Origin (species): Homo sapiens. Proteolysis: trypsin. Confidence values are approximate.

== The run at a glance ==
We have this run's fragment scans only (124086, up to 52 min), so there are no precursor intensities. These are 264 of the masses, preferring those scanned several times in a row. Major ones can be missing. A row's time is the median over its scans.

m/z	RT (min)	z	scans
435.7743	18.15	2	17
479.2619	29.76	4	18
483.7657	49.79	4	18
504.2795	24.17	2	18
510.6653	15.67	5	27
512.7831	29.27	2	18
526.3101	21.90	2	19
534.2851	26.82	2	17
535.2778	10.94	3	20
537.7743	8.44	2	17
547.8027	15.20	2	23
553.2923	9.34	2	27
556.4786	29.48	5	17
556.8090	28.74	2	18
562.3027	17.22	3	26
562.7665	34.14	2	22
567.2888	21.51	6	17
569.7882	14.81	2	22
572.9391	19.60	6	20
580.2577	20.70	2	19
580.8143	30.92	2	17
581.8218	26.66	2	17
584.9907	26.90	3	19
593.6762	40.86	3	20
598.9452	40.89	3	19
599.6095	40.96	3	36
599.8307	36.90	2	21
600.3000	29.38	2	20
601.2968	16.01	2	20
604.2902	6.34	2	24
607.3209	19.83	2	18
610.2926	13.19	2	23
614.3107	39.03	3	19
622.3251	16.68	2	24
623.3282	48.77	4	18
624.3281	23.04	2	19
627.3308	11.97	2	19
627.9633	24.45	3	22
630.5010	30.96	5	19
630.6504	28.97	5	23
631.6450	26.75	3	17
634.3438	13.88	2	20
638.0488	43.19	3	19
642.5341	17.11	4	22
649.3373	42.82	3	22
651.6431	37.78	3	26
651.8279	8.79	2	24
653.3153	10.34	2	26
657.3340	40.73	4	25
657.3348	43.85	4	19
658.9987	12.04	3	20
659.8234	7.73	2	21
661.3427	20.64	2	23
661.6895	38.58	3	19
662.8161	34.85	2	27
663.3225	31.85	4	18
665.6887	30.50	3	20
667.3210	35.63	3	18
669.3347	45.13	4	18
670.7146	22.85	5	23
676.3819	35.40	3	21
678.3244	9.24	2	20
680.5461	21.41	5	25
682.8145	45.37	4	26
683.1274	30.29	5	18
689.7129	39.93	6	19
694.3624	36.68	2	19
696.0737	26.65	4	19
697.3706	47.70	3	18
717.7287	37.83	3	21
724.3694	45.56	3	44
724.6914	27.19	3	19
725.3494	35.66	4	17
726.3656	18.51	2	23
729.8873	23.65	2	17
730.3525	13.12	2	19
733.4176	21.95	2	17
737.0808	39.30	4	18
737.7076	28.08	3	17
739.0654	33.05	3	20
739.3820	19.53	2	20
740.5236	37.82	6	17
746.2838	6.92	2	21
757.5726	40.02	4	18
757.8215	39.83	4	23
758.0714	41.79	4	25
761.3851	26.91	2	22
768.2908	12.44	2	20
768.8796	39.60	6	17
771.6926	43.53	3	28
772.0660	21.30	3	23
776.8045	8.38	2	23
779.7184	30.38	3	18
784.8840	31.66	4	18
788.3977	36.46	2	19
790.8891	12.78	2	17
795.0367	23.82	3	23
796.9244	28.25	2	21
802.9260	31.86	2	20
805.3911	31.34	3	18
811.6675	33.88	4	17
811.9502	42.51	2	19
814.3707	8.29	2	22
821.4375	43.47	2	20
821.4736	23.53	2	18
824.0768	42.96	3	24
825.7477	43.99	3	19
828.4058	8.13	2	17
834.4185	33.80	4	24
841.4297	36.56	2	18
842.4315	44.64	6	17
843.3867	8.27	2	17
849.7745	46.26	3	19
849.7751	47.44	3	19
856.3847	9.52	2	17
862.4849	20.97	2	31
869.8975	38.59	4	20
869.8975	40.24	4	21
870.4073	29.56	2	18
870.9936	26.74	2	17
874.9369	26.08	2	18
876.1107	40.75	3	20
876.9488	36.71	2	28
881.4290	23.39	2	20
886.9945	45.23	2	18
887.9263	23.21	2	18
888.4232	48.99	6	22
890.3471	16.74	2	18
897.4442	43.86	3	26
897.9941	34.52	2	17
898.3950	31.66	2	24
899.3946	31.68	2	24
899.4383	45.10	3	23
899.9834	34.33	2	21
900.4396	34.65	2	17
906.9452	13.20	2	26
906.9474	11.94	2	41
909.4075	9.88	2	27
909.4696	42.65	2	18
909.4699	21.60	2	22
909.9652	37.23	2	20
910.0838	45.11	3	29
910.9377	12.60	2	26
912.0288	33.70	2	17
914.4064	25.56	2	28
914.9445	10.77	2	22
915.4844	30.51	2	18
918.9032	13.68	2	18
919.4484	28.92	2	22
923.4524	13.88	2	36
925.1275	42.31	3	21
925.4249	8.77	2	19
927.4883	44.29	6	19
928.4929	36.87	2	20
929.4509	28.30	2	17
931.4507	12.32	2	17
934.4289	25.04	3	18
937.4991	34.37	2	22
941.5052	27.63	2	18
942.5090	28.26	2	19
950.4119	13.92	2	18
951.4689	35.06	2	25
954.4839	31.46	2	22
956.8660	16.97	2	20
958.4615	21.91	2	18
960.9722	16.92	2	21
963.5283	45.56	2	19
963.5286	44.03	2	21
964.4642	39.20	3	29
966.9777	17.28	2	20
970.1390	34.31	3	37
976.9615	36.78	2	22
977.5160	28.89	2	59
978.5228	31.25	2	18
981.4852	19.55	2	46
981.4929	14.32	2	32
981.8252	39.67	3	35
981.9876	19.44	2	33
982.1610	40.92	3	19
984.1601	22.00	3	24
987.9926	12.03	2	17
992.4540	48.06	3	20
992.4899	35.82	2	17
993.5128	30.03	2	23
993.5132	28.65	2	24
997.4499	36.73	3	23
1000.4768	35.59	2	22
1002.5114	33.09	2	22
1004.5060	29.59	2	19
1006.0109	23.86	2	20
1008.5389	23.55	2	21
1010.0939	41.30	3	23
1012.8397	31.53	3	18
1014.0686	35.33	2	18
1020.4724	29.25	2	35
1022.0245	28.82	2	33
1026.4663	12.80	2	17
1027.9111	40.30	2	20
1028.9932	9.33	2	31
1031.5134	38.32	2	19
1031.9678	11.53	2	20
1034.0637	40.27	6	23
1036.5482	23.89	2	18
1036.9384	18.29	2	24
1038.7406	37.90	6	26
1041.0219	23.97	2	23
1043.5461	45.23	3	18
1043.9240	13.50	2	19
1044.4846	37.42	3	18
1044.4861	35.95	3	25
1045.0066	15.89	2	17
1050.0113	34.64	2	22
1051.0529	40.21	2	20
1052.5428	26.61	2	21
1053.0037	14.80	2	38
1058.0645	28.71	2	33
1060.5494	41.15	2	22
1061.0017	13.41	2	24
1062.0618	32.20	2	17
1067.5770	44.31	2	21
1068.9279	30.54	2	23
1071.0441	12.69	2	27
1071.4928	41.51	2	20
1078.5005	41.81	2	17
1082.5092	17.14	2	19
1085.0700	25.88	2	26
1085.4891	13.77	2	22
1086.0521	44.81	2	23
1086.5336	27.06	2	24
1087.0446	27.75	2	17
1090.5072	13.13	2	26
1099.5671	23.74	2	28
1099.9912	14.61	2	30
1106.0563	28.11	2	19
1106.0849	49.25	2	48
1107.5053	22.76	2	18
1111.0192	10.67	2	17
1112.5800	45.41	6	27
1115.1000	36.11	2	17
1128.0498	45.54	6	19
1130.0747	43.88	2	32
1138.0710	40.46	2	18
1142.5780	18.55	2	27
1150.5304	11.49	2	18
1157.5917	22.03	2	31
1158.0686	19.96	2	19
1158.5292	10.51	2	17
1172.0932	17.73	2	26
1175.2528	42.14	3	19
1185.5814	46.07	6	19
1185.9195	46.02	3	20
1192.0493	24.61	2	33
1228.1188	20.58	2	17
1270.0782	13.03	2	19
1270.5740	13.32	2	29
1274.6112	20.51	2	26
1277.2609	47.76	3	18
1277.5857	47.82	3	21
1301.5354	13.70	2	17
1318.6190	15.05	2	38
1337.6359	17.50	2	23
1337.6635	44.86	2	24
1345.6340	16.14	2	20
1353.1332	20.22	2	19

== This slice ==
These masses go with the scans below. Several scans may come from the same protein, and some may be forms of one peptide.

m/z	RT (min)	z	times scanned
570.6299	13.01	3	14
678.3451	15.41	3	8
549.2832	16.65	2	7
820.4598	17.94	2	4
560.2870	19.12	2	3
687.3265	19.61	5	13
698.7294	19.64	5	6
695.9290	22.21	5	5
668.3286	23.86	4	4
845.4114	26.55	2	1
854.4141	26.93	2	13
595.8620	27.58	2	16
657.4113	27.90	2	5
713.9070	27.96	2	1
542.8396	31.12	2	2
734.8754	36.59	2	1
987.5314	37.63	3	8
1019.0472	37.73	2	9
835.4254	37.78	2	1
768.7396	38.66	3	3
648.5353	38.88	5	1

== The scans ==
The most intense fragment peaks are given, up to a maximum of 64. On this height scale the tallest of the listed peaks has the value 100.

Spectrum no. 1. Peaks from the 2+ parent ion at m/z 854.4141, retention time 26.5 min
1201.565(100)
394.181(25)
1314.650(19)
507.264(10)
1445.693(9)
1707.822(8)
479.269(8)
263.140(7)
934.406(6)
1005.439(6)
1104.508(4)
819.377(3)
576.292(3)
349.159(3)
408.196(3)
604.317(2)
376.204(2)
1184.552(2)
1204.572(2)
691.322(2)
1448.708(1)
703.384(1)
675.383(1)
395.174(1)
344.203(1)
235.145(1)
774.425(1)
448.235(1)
Peak annotations:
448.235: y(3)+
576.292: y(4)+
691.322: y(5)+
819.377: y(6)+
934.406: y(7)+
1005.439: y(8)+
1104.508: y(9)+
1201.565: y(10)+
1314.650: y(11)+
1445.693: y(12)+
263.140: b(2)+
394.181: b(3)+
507.264: b(4)+
604.317: b(5)+
703.384: b(6)+
774.425: b(7)+
1184.552: y(10)-NH3+
235.145: a(2)+
479.269: a(4)+
1707.822: precursor+
344.203: int(VML)
Sequences that fit: {"YVMLPVADQDQC(cam)IR": "99%"}
Protein: Haptoglobin (HP, P00738)

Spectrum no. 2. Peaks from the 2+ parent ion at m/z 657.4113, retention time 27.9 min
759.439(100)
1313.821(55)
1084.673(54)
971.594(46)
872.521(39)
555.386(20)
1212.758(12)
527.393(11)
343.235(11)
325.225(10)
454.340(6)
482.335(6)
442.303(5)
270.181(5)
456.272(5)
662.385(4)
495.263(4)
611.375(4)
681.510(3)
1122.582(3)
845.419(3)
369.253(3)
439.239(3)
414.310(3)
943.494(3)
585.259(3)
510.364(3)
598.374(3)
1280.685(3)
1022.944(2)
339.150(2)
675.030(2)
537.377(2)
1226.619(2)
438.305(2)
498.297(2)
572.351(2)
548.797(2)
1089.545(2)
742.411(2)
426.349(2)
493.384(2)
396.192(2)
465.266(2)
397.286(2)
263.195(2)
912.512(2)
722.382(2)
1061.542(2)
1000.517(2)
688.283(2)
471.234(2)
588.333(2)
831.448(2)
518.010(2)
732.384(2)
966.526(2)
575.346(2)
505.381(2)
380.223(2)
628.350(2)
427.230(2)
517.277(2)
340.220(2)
Peak annotations:
575.346: y(5)+
662.385: y(6)+
759.439: y(7)+
380.223: y(7)++
872.521: y(8)+
971.594: y(9)+
1084.673: y(10)+
1212.758: y(11)+
343.235: b(3)+
442.303: b(4)+
555.386: b(5)+
742.411: y(7)-NH3+
598.374: y(11)-NH3++
325.225: b(3)-H2O+
537.377: b(5)-H2O+
414.310: a(4)+
527.393: a(5)+
1313.821: precursor+
454.340: int(KLVL)
Sequences that fit: {"TKLVLPSLISSR": "99%"}
Protein: Methanethiol oxidase (SELENBP1, Q13228)

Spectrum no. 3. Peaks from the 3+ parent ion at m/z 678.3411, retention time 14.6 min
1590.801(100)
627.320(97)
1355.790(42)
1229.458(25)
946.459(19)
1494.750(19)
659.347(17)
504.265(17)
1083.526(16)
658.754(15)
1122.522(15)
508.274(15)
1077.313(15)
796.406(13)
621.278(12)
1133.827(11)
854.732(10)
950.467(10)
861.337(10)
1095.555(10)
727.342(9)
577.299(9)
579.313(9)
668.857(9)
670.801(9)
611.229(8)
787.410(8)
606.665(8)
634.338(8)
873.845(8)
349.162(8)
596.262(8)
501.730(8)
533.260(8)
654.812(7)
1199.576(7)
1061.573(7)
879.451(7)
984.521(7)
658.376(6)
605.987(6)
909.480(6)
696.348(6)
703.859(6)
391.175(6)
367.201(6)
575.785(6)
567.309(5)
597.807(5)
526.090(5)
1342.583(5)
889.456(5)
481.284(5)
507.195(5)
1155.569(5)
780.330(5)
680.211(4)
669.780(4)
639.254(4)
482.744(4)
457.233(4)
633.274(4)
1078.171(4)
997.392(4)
Peak annotations:
627.320: y(5)+
889.456: y(7)+
946.459: y(8)+
1083.526: y(9)+
634.338: y(11)++
1590.801: y(14)+
605.987: y(16)+++
879.451: b(8)+
950.467: b(9)+
703.859: b(13)++
533.260: y(9)-H2O++
508.274: int(PPEIA)
Sequences that fit: {"GC(cam)PKPPEIAHGYVEHSVR": "80%"}
Protein: Haptoglobin (HP, P00738), if the peptide is right

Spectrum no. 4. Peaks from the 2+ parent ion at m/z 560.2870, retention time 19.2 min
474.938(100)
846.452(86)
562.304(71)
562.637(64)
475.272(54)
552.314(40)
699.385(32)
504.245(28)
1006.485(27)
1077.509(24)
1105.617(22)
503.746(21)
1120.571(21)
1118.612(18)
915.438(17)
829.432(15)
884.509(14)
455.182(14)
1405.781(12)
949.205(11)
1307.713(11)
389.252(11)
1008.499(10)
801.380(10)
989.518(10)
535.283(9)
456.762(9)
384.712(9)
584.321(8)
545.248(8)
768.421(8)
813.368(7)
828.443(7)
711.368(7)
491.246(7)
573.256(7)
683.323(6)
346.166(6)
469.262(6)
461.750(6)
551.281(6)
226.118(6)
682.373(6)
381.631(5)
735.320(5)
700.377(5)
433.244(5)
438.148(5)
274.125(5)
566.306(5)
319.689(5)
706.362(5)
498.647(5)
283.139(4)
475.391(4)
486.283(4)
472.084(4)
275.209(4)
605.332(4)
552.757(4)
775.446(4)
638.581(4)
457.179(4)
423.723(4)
Peak annotations:
275.209: y(2)+
389.252: y(3)+
552.314: y(4)+
699.385: y(5)+
846.452: y(6)+
1006.485: y(7)+
503.746: y(7)++
274.125: b(2)+
829.432: y(6)-NH3+
551.281: precursor-H2O++
Sequences that fit: {"LC(cam)FFYNKK": "99%"}
Protein: Afamin (AFM, P43652)

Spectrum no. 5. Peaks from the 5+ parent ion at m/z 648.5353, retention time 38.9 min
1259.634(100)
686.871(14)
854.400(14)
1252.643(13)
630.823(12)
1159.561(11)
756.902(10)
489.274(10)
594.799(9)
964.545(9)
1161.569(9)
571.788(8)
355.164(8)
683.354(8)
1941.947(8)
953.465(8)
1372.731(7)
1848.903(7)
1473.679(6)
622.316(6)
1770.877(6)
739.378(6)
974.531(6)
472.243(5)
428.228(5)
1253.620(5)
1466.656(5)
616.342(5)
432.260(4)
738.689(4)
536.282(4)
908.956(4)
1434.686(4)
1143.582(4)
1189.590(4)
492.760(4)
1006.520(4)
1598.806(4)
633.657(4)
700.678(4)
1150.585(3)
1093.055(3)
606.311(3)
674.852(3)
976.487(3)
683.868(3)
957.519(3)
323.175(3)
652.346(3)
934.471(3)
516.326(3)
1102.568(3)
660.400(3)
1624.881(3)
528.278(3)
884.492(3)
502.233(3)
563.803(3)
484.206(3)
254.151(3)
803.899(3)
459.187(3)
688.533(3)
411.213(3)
Peak annotations:
432.260: y(4)+
489.274: y(5)+
652.346: y(6)+
739.378: y(7)+
854.400: y(8)+
953.465: y(9)+
1252.643: y(12)+
683.354: y(13)++
756.902: y(14)++
516.326: b(4)+
428.228: b(7)++
594.799: b(9)++
1259.634: b(10)+
1372.731: b(11)+
686.871: b(11)++
1598.806: b(13)+
1143.582: b(19)++
472.243: y(5)-NH3+
674.852: y(13)-NH3++
1848.903: y(17)-H2O+
492.760: b(8)-H2O++
355.164: int(PEQ)
502.233: int(PEQF)
Sequences that fit: {"RFLVHDSFWALPEQFLGNKVDSYGGSLR": "99%"}
Protein: Basement membrane-specific heparan sulfate proteoglycan core protein (HSPG2, P98160)

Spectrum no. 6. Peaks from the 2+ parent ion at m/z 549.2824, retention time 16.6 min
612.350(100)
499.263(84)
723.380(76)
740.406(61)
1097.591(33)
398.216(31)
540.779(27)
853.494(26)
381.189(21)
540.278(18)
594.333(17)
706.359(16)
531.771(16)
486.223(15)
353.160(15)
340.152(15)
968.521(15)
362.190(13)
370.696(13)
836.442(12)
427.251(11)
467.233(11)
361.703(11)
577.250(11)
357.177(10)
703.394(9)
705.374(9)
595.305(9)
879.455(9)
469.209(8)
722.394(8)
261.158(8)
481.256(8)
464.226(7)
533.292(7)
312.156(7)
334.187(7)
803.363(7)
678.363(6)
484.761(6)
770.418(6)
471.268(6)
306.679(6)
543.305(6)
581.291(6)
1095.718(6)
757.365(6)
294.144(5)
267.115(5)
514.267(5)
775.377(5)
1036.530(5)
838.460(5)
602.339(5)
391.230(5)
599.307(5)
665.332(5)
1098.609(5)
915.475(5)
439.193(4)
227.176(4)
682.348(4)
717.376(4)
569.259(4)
Peak annotations:
261.158: y(2)+
398.216: y(3)+
499.263: y(4)+
612.350: y(5)+
306.679: y(5)++
740.406: y(6)+
853.494: y(7)+
427.251: y(7)++
968.521: y(8)+
484.761: y(8)++
486.223: b(4)+
599.307: b(5)+
381.189: y(3)-NH3+
481.256: y(4)-H2O+
722.394: y(6)-H2O+
723.380: y(6)-NH3+
361.703: y(6)-H2O++
340.152: b(3)-H2O+
581.291: b(5)-H2O+
682.348: b(6)-H2O+
540.278: precursor-H2O++
353.160: int(THN)
357.177: int(DLQ)
Sequences that fit: {"EDLQLTHNK": "99%"}
Protein: Lumican (LUM, P51884)

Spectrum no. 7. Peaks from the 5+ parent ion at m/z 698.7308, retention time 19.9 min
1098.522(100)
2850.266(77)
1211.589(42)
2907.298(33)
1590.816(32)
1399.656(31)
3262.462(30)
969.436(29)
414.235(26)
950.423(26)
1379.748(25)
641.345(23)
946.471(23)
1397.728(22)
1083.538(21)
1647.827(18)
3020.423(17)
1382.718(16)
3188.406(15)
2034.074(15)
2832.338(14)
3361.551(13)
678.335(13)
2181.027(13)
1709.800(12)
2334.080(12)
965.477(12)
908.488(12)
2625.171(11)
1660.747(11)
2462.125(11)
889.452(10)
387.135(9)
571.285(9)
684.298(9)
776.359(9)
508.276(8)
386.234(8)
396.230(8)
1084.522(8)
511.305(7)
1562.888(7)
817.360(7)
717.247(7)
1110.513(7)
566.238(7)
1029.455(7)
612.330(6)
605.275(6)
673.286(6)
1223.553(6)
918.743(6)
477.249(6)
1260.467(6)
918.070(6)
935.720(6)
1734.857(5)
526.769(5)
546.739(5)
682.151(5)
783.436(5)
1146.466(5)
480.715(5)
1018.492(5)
Peak annotations:
889.452: y(7)+
946.471: y(8)+
1083.538: y(9)+
1590.816: y(14)+
908.488: y(16)++
678.335: y(18)+++
2334.080: y(21)+
918.070: y(24)+++
3262.462: y(29)+
3361.551: y(30)+
950.423: b(17)++
1223.553: y(22)-NH3++
3188.406: y(28)-NH3+
605.275: b(11)-H2O++
387.135: int(PEC(cam))
414.235: int(GDKL)
508.276: int(PPEIA)
Sequences that fit: {"(cam)-AVGDKLPEC(cam)EADDGC(cam)PKPPEIAHGYVEHSVR": "10%", "AVGDK(cam)LPEC(cam)EADDGC(cam)PKPPEIAHGYVEHSVR": "5%", "AVGDKLPEC(cam)E(cam)ADDGC(cam)PKPPEIAHGYVEHSVR": "5%", "AVGDKLPE(cam)C(cam)EADDGC(cam)PKPPEIAHGYVEHSVR": "5%"}
Protein: Haptoglobin (HP, P00738), if the peptide is right

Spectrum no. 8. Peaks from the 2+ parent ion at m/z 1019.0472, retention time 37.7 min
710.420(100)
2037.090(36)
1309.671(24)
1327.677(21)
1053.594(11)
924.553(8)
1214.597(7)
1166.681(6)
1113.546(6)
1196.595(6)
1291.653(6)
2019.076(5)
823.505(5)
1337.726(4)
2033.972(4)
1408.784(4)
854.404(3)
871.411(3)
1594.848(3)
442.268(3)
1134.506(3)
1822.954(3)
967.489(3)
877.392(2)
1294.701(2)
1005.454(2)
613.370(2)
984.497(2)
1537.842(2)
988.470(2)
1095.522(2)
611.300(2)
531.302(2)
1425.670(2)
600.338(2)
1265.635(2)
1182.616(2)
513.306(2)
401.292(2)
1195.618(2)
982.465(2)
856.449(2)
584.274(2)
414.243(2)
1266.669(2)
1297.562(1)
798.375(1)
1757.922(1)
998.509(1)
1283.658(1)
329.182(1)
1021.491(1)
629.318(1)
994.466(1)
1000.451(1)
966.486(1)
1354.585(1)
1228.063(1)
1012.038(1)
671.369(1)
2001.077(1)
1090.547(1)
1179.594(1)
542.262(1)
Peak annotations:
401.292: y(3)+
613.370: y(5)+
710.420: y(6)+
823.505: y(7)+
924.553: y(8)+
1053.594: y(9)+
1166.681: y(10)+
1408.784: y(12)+
1537.842: y(13)+
1594.848: y(14)+
1822.954: y(16)+
629.318: b(6)+
871.411: b(8)+
984.497: b(9)+
1113.546: b(10)+
1214.597: b(11)+
1327.677: b(12)+
611.300: b(6)-H2O+
854.404: b(8)-NH3+
966.486: b(9)-H2O+
967.489: b(9)-NH3+
1095.522: b(10)-H2O+
1196.595: b(11)-H2O+
1309.671: b(12)-H2O+
2037.090: precursor+
Sequences that fit: {"TLDLGENQLETLPPDLLR": "99%"}
Protein: Leucine-rich alpha-2-glycoprotein (LRG1, P02750)

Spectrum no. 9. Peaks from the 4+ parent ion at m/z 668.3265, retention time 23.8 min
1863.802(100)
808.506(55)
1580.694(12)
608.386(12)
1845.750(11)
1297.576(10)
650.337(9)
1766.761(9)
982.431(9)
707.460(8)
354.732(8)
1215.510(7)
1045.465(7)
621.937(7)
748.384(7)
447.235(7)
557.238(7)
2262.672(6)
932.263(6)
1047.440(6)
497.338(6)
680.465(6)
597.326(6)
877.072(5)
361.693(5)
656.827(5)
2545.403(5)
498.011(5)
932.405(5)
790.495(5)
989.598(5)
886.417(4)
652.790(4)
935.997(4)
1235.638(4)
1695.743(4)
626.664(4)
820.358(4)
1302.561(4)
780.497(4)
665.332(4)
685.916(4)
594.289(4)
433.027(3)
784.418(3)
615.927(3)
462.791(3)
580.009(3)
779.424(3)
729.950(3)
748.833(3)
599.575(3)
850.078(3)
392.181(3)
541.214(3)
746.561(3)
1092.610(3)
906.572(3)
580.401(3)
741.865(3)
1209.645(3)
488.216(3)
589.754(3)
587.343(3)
Peak annotations:
447.235: y(5)+
982.431: y(19)++
608.386: b(5)+
707.460: b(6)+
808.506: b(7)+
1845.750: y(18)-NH3+
790.495: b(7)-H2O+
392.181: int(EYV)
Sequences that fit: {"LRIPQVTPADSGEYVC(cam)HVSNGAGSR": "60%"}
Protein: Basement membrane-specific heparan sulfate proteoglycan core protein (HSPG2, P98160), if the peptide is right

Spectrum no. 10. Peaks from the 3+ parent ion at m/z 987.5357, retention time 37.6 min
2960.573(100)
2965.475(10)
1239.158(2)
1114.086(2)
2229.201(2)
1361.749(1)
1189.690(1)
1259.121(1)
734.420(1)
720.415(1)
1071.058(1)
Peak annotations:
1114.086: y(20)++
1239.158: y(22)++
734.420: b(6)+
2960.573: precursor+
Sequences that fit: {"LQELHLSSN(deam)GLESLSPEFLRPVPQLR": "25%", "LQELHLSSNGLESLSPEFLRPVPQ(deam)LR": "10%"}
Protein: Leucine-rich alpha-2-glycoprotein (LRG1, P02750), if the peptide is right

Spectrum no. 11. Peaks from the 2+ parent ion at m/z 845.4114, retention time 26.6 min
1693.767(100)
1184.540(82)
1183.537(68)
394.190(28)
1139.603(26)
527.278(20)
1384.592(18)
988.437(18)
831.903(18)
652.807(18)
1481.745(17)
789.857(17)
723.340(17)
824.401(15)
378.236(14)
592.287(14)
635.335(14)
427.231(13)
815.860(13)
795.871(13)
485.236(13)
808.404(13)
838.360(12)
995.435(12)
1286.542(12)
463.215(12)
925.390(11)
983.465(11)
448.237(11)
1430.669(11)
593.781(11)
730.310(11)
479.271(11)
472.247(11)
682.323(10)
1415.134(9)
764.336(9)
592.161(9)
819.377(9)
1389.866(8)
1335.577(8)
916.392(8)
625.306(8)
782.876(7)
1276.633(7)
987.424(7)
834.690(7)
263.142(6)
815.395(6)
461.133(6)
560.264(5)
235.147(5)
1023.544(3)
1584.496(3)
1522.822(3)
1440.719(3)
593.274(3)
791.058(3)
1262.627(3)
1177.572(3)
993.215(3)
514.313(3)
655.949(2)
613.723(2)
Peak annotations:
448.237: y(3)+
819.377: y(6)+
916.392: y(7)+
987.424: y(8)+
1183.537: y(10)+
592.287: y(10)++
263.142: b(2)+
1384.592: b(12)-H2O+
235.147: a(2)+
1184.540: y(10)+ M+1
Sequences that fit: {"YVMLPVAD(-h2o)QDQC(cam)IR": "40%"}
Protein: Haptoglobin (HP, P00738), if the peptide is right

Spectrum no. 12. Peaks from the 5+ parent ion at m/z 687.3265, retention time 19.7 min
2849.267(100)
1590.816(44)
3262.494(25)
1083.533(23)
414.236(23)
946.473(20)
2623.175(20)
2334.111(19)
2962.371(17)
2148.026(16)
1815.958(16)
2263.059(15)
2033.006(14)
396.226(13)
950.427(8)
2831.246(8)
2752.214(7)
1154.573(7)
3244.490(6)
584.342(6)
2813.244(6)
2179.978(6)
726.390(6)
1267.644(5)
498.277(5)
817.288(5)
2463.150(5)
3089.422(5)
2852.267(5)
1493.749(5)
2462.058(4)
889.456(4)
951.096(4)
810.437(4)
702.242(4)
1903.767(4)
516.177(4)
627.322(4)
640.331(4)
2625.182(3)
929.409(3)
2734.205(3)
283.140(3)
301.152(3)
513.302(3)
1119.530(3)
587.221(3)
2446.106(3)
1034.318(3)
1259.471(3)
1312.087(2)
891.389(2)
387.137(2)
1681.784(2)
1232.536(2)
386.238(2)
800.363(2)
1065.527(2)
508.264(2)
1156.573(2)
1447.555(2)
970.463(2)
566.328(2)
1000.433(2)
Peak annotations:
498.277: y(4)+
627.322: y(5)+
726.390: y(6)+
889.456: y(7)+
946.473: y(8)+
1083.533: y(9)+
1154.573: y(10)+
1267.644: y(11)+
1493.749: y(13)+
1590.816: y(14)+
1815.958: y(16)+
2033.006: y(18)+
2148.026: y(19)+
2263.059: y(20)+
2334.111: y(21)+
2463.150: y(22)+
2623.175: y(23)+
1312.087: y(23)++
2752.214: y(24)+
2849.267: y(25)+
950.427: y(25)+++
2962.371: y(26)+
3262.494: y(29)+
584.342: b(6)+
810.437: b(8)+
970.463: b(9)+
1065.527: y(9)-H2O+
2446.106: y(22)-NH3+
2734.205: y(24)-H2O+
2831.246: y(25)-H2O+
3244.490: y(29)-H2O+
566.328: b(6)-H2O+
301.152: int(GDK)
387.137: int(PEC(cam))
414.236: int(GDKL)
516.177: int(PEC(cam)E)
702.242: int(PEC(cam)EAD)
Sequences that fit: {"AVGDKLPEC(cam)EADDGC(cam)PKPPEIAHGYVEHSVR": "99%"}
Protein: Haptoglobin (HP, P00738)

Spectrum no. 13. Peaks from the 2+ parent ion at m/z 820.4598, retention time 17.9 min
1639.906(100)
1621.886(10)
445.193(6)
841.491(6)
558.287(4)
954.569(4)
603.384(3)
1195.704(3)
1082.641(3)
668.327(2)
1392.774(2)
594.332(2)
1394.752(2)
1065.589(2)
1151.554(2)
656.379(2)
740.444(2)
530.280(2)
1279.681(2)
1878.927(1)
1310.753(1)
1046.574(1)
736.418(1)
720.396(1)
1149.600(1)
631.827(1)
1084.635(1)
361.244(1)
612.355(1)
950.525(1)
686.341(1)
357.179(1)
Peak annotations:
361.244: y(3)+
603.384: y(5)+
740.444: y(6)+
841.491: y(7)+
954.569: y(8)+
1082.641: y(9)+
1195.704: y(10)+
1310.753: y(11)+
720.396: y(12)++
445.193: b(4)+
558.287: b(5)+
686.341: b(6)+
1151.554: b(10)+
1279.681: b(11)+
1392.774: b(12)+
1065.589: y(9)-NH3+
668.327: b(6)-H2O+
631.827: b(11)-NH3++
530.280: a(5)+
1639.906: precursor+
357.179: int(DLQ)
Sequences that fit: {"SLEDLQLTHNKITK": "90%"}
Protein: Lumican (LUM, P51884)

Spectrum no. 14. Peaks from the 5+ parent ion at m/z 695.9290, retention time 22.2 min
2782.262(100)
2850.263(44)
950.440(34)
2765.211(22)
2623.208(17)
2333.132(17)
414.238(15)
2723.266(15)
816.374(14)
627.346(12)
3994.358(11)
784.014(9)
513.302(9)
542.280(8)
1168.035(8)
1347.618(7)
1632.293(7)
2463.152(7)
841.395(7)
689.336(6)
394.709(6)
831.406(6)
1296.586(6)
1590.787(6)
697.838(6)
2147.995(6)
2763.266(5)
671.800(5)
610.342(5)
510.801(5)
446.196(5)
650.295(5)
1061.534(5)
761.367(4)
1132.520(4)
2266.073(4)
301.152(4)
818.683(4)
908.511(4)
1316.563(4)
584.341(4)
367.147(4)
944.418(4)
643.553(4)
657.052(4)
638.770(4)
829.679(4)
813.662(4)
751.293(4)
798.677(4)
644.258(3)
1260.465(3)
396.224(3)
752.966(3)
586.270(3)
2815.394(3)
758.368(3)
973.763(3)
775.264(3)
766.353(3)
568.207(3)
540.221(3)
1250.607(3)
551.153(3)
Peak annotations: -
Sequences that fit: not identified

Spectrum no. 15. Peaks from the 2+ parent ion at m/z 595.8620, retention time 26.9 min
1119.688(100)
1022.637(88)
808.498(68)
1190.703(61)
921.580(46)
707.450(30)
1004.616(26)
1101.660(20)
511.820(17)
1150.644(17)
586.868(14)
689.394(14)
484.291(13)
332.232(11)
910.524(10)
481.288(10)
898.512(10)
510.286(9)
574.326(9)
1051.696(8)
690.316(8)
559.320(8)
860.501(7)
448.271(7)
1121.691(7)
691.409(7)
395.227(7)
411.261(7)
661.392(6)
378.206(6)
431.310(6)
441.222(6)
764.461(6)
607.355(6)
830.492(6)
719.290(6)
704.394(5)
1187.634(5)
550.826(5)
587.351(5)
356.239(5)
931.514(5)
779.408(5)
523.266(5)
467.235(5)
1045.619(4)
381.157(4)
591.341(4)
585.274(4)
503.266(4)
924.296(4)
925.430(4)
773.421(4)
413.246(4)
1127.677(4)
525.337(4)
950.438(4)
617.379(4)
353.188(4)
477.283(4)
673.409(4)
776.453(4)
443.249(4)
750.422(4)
Peak annotations:
332.232: y(3)+
707.450: y(6)+
808.498: y(7)+
921.580: y(8)+
1022.637: y(9)+
511.820: y(9)++
1119.688: y(10)+
1004.616: y(9)-H2O+
898.512: b(9)-H2O+
587.351: precursor-NH3++
378.206: int(TLY)
413.246: int(PTLT)
689.394: int(PTLTLY)
Sequences that fit: {"APTLTLYVGKK": "99%"}
Protein: Haptoglobin (HP, P00738) (or a close relative)

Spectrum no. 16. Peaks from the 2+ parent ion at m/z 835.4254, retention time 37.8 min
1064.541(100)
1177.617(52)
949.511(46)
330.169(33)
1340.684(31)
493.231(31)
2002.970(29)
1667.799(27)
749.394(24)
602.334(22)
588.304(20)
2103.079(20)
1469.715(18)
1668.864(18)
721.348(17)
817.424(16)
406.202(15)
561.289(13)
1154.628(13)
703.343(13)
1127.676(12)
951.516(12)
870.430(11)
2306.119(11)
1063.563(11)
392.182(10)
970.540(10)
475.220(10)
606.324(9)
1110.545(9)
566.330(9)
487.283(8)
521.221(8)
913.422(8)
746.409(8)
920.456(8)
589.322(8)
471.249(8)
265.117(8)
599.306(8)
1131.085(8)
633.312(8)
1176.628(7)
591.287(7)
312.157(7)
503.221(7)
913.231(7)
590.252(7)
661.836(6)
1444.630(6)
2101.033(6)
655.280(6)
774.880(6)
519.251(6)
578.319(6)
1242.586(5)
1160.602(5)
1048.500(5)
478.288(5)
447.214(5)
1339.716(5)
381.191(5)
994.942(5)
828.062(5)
Peak annotations:
602.334: y(5)+
749.394: y(6)+
949.511: y(8)+
1064.541: y(9)+
1177.617: y(10)+
589.322: y(10)++
1340.684: y(11)+
1469.715: y(12)+
330.169: b(3)+
493.231: b(4)+
606.324: b(5)+
721.348: b(6)+
1160.602: y(10)-NH3+
661.836: y(11)-H2O++
312.157: b(3)-H2O+
475.220: b(4)-H2O+
588.304: b(5)-H2O+
703.343: b(6)-H2O+
578.319: a(5)+
392.182: int(YLD)
406.202: int(LEY)
Sequences that fit: {"SLEYLDLSFN(deam)QIAR": "55%", "SLEYLDLSFNQ(deam)IAR": "35%"}
Protein: Lumican (LUM, P51884)

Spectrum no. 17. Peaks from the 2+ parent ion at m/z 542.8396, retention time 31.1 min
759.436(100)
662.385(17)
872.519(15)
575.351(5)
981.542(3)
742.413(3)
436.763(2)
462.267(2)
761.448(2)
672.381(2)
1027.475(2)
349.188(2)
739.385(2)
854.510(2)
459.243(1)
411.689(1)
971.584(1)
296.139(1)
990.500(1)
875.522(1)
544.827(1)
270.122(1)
Relative to scan 2, the neutral mass is about 229.14 Da lighter. The peaks in common include scan 2's y(5)+, y(6)+, y(7)+, y(8)+ and y(9)+.
Peak annotations:
462.267: y(4)+
575.351: y(5)+
662.385: y(6)+
759.436: y(7)+
872.519: y(8)+
436.763: y(8)++
971.584: y(9)+
742.413: y(7)-NH3+
854.510: y(8)-H2O+
Sequences that fit: {"LVLPSLISSR": "99%"}
Protein: Methanethiol oxidase (SELENBP1, Q13228)

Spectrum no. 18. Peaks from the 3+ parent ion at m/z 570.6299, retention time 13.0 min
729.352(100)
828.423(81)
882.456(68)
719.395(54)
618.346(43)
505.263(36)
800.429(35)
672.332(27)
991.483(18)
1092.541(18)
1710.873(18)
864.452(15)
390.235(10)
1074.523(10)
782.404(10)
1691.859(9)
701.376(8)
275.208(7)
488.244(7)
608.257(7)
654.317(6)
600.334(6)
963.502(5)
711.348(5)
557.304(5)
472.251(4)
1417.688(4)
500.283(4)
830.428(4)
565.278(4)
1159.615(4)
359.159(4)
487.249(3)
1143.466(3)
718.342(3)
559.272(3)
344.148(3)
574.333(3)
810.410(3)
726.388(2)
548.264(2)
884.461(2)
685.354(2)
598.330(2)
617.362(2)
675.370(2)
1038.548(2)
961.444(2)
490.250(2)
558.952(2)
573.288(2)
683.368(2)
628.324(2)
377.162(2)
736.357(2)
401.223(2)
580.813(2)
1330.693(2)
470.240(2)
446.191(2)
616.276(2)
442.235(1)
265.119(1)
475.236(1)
Peak annotations:
275.208: y(2)+
390.235: y(3)+
505.263: y(4)+
618.346: y(5)+
719.395: y(6)+
882.456: y(7)+
1038.548: y(9)+
500.283: b(4)+
557.304: b(5)+
672.332: b(6)+
729.352: b(7)+
828.423: b(8)+
991.483: b(9)+
1092.541: b(10)+
718.342: b(13)++
487.249: y(4)-H2O+
600.334: y(5)-H2O+
864.452: y(7)-H2O+
654.317: b(6)-H2O+
711.348: b(7)-H2O+
810.410: b(8)-H2O+
1074.523: b(10)-H2O+
800.429: a(8)+
265.119: int(YT)
344.148: int(LN(deam)D)
359.159: int(N(deam)DK)
Sequences that fit: {"LRTEGDGVYTLN(deam)DKK": "95%"}
Protein: Haptoglobin (HP, P00738) (or a close relative)

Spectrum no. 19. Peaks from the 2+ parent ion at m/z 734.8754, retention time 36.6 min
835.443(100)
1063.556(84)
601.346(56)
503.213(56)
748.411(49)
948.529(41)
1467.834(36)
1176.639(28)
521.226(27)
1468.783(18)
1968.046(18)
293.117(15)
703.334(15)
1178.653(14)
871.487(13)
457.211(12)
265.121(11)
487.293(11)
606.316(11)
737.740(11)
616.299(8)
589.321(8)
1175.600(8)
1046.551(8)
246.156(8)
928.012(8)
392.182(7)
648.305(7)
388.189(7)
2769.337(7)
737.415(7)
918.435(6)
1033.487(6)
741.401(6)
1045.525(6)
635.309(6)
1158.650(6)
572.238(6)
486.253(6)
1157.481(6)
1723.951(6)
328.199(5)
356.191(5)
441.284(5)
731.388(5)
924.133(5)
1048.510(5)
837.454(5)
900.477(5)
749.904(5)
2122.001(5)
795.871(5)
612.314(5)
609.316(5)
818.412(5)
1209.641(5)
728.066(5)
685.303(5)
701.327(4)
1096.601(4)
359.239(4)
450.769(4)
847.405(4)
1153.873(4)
Peak annotations:
246.156: y(2)+
359.239: y(3)+
487.293: y(4)+
601.346: y(5)+
748.411: y(6)+
835.443: y(7)+
948.529: y(8)+
1063.556: y(9)+
1176.639: y(10)+
293.117: b(2)+
521.226: b(4)+
731.388: y(6)-NH3+
818.412: y(7)-NH3+
388.189: b(3)-H2O+
503.213: b(4)-H2O+
616.299: b(5)-H2O+
703.334: b(6)-H2O+
265.121: a(2)+
356.191: int(NQI)
392.182: int(YLD)
Sequences that fit: {"EYLDLSFNQIAR": "99%"}
Protein: Lumican (LUM, P51884)

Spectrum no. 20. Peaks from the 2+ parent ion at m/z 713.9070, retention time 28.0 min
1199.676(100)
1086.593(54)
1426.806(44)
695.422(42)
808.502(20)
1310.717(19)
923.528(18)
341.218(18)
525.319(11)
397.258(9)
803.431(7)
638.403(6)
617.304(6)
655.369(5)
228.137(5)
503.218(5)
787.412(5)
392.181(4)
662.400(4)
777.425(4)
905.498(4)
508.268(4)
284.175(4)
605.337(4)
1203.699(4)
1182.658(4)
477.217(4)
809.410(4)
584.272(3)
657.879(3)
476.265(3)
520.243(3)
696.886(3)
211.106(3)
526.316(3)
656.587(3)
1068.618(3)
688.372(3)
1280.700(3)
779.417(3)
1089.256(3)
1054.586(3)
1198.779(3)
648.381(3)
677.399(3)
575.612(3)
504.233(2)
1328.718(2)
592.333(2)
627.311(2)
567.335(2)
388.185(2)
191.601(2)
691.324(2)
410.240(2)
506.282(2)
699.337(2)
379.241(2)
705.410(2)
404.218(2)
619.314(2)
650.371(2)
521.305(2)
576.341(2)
Peak annotations:
284.175: y(2)+
397.258: y(3)+
525.319: y(4)+
638.403: y(5)+
695.422: y(6)+
808.502: y(7)+
923.528: y(8)+
1086.593: y(9)+
1199.676: y(10)+
228.137: b(2)+
341.218: b(3)+
619.314: b(5)+
1280.700: b(11)+
1182.658: y(10)-NH3+
1310.717: y(11)-NH3+
655.369: y(11)-H2O++
211.106: b(2)-NH3+
1426.806: precursor+
392.181: int(LYD)
520.243: int(QLYD)
Sequences that fit: {"VQLYDLGLQIHK": "99%"}
Protein: Lipopolysaccharide-binding protein (LBP, P18428)

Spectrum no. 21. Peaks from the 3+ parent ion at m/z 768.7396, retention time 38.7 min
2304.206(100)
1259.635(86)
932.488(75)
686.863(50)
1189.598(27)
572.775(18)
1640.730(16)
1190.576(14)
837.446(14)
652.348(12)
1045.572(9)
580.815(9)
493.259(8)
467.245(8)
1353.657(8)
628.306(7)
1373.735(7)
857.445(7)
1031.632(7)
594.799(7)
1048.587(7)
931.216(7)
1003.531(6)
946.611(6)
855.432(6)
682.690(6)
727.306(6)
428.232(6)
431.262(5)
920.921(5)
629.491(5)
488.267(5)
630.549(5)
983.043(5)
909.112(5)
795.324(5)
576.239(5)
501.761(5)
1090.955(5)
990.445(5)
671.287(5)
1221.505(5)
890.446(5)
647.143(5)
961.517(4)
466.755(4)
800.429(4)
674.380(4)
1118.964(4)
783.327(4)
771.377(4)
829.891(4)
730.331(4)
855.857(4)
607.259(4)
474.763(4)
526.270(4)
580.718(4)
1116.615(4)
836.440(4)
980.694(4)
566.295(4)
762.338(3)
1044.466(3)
Against scan 5, the neutral mass is about 934.44 Da lighter. Recurring here: scan 5's b(7)++, b(9)++, b(10)+ and b(11)++.
Peak annotations:
431.262: y(4)+
932.488: y(8)+
1045.572: y(9)+
1116.615: y(10)+
428.232: b(7)++
501.761: b(8)++
594.799: b(9)++
1259.635: b(10)+
686.863: b(11)++
837.446: b(7)-H2O+
2304.206: precursor+
Sequences that fit: {"RFLVHDSFWALPEQFLGNK": "90%"}
Protein: Basement membrane-specific heparan sulfate proteoglycan core protein (HSPG2, P98160)

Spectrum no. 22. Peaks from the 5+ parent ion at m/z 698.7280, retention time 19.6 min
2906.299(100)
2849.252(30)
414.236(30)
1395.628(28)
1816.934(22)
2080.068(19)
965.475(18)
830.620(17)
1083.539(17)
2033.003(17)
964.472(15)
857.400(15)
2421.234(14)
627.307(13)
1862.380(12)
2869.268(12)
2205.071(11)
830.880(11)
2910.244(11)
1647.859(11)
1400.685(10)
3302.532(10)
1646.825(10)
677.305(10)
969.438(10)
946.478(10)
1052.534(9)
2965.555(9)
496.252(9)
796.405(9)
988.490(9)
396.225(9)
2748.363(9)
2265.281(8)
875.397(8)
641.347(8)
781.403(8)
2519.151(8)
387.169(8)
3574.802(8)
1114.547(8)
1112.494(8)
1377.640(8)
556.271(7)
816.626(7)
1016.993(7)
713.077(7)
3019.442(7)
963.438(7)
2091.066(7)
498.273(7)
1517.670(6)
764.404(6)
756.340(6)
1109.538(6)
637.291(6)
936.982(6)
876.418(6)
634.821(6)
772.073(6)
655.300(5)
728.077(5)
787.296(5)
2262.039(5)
Peak annotations: -
Sequences that fit: unidentified

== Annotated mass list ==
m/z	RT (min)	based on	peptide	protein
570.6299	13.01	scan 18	LRTEGDGVYTLN(deam)DKK	HP (or a close relative)
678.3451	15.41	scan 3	GC(cam)PKPPEIAHGYVEHSVR (uncertain)	HP, if the peptide is right
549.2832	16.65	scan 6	EDLQLTHNK	LUM
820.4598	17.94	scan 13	SLEDLQLTHNKITK	LUM
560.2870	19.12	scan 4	LC(cam)FFYNKK	AFM
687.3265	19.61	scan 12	AVGDKLPEC(cam)EADDGC(cam)PKPPEIAHGYVEHSVR	HP
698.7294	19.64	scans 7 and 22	(cam)-AVGDKLPEC(cam)EADDGC(cam)PKPPEIAHGYVEHSVR (only a guess)	HP, if the peptide is right
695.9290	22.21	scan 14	unlabelled	-
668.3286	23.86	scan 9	LRIPQVTPADSGEYVC(cam)HVSNGAGSR (uncertain)	HSPG2, if the peptide is right
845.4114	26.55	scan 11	YVMLPVAD(-h2o)QDQC(cam)IR (only a guess)	HP, if the peptide is right
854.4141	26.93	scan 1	YVMLPVADQDQC(cam)IR	HP
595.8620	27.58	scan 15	APTLTLYVGKK	HP (or a close relative)
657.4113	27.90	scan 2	TKLVLPSLISSR	SELENBP1
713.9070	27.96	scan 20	VQLYDLGLQIHK	LBP
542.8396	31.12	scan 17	LVLPSLISSR	SELENBP1
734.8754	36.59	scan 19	EYLDLSFNQIAR	LUM
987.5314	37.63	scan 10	LQELHLSSN(deam)GLESLSPEFLRPVPQLR (only a guess)	LRG1, if the peptide is right
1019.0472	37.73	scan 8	TLDLGENQLETLPPDLLR	LRG1
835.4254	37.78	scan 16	SLEYLDLSFN(deam)QIAR (site uncertain)	LUM
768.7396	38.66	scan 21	RFLVHDSFWALPEQFLGNK	HSPG2
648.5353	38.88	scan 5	RFLVHDSFWALPEQFLGNKVDSYGGSLR	HSPG2

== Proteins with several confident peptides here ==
- Scans 1, 12, 15 and 18: 4 peptides of Haptoglobin (HP, P00738). These scans cover residues 58-72, 78-108, 218-228 and 298-311 of its 406 residues. 2 of the peptides could also come from a close relative. Scans 3, 7 and 11 may belong here too.
- Scans 2 and 17: 2 peptides of Methanethiol oxidase (SELENBP1, Q13228). These scans cover residues 92-103 of its 472 residues.
- Scans 5 and 21: 2 peptides of Basement membrane-specific heparan sulfate proteoglycan core protein (HSPG2, P98160). These scans cover residues 588-615 of its 4391 residues. Scan 9 may belong here too.
- Scans 6, 13, 16 and 19: 4 peptides of Lumican (LUM, P51884). These scans cover residues 138-151 and 185-198 of its 338 residues.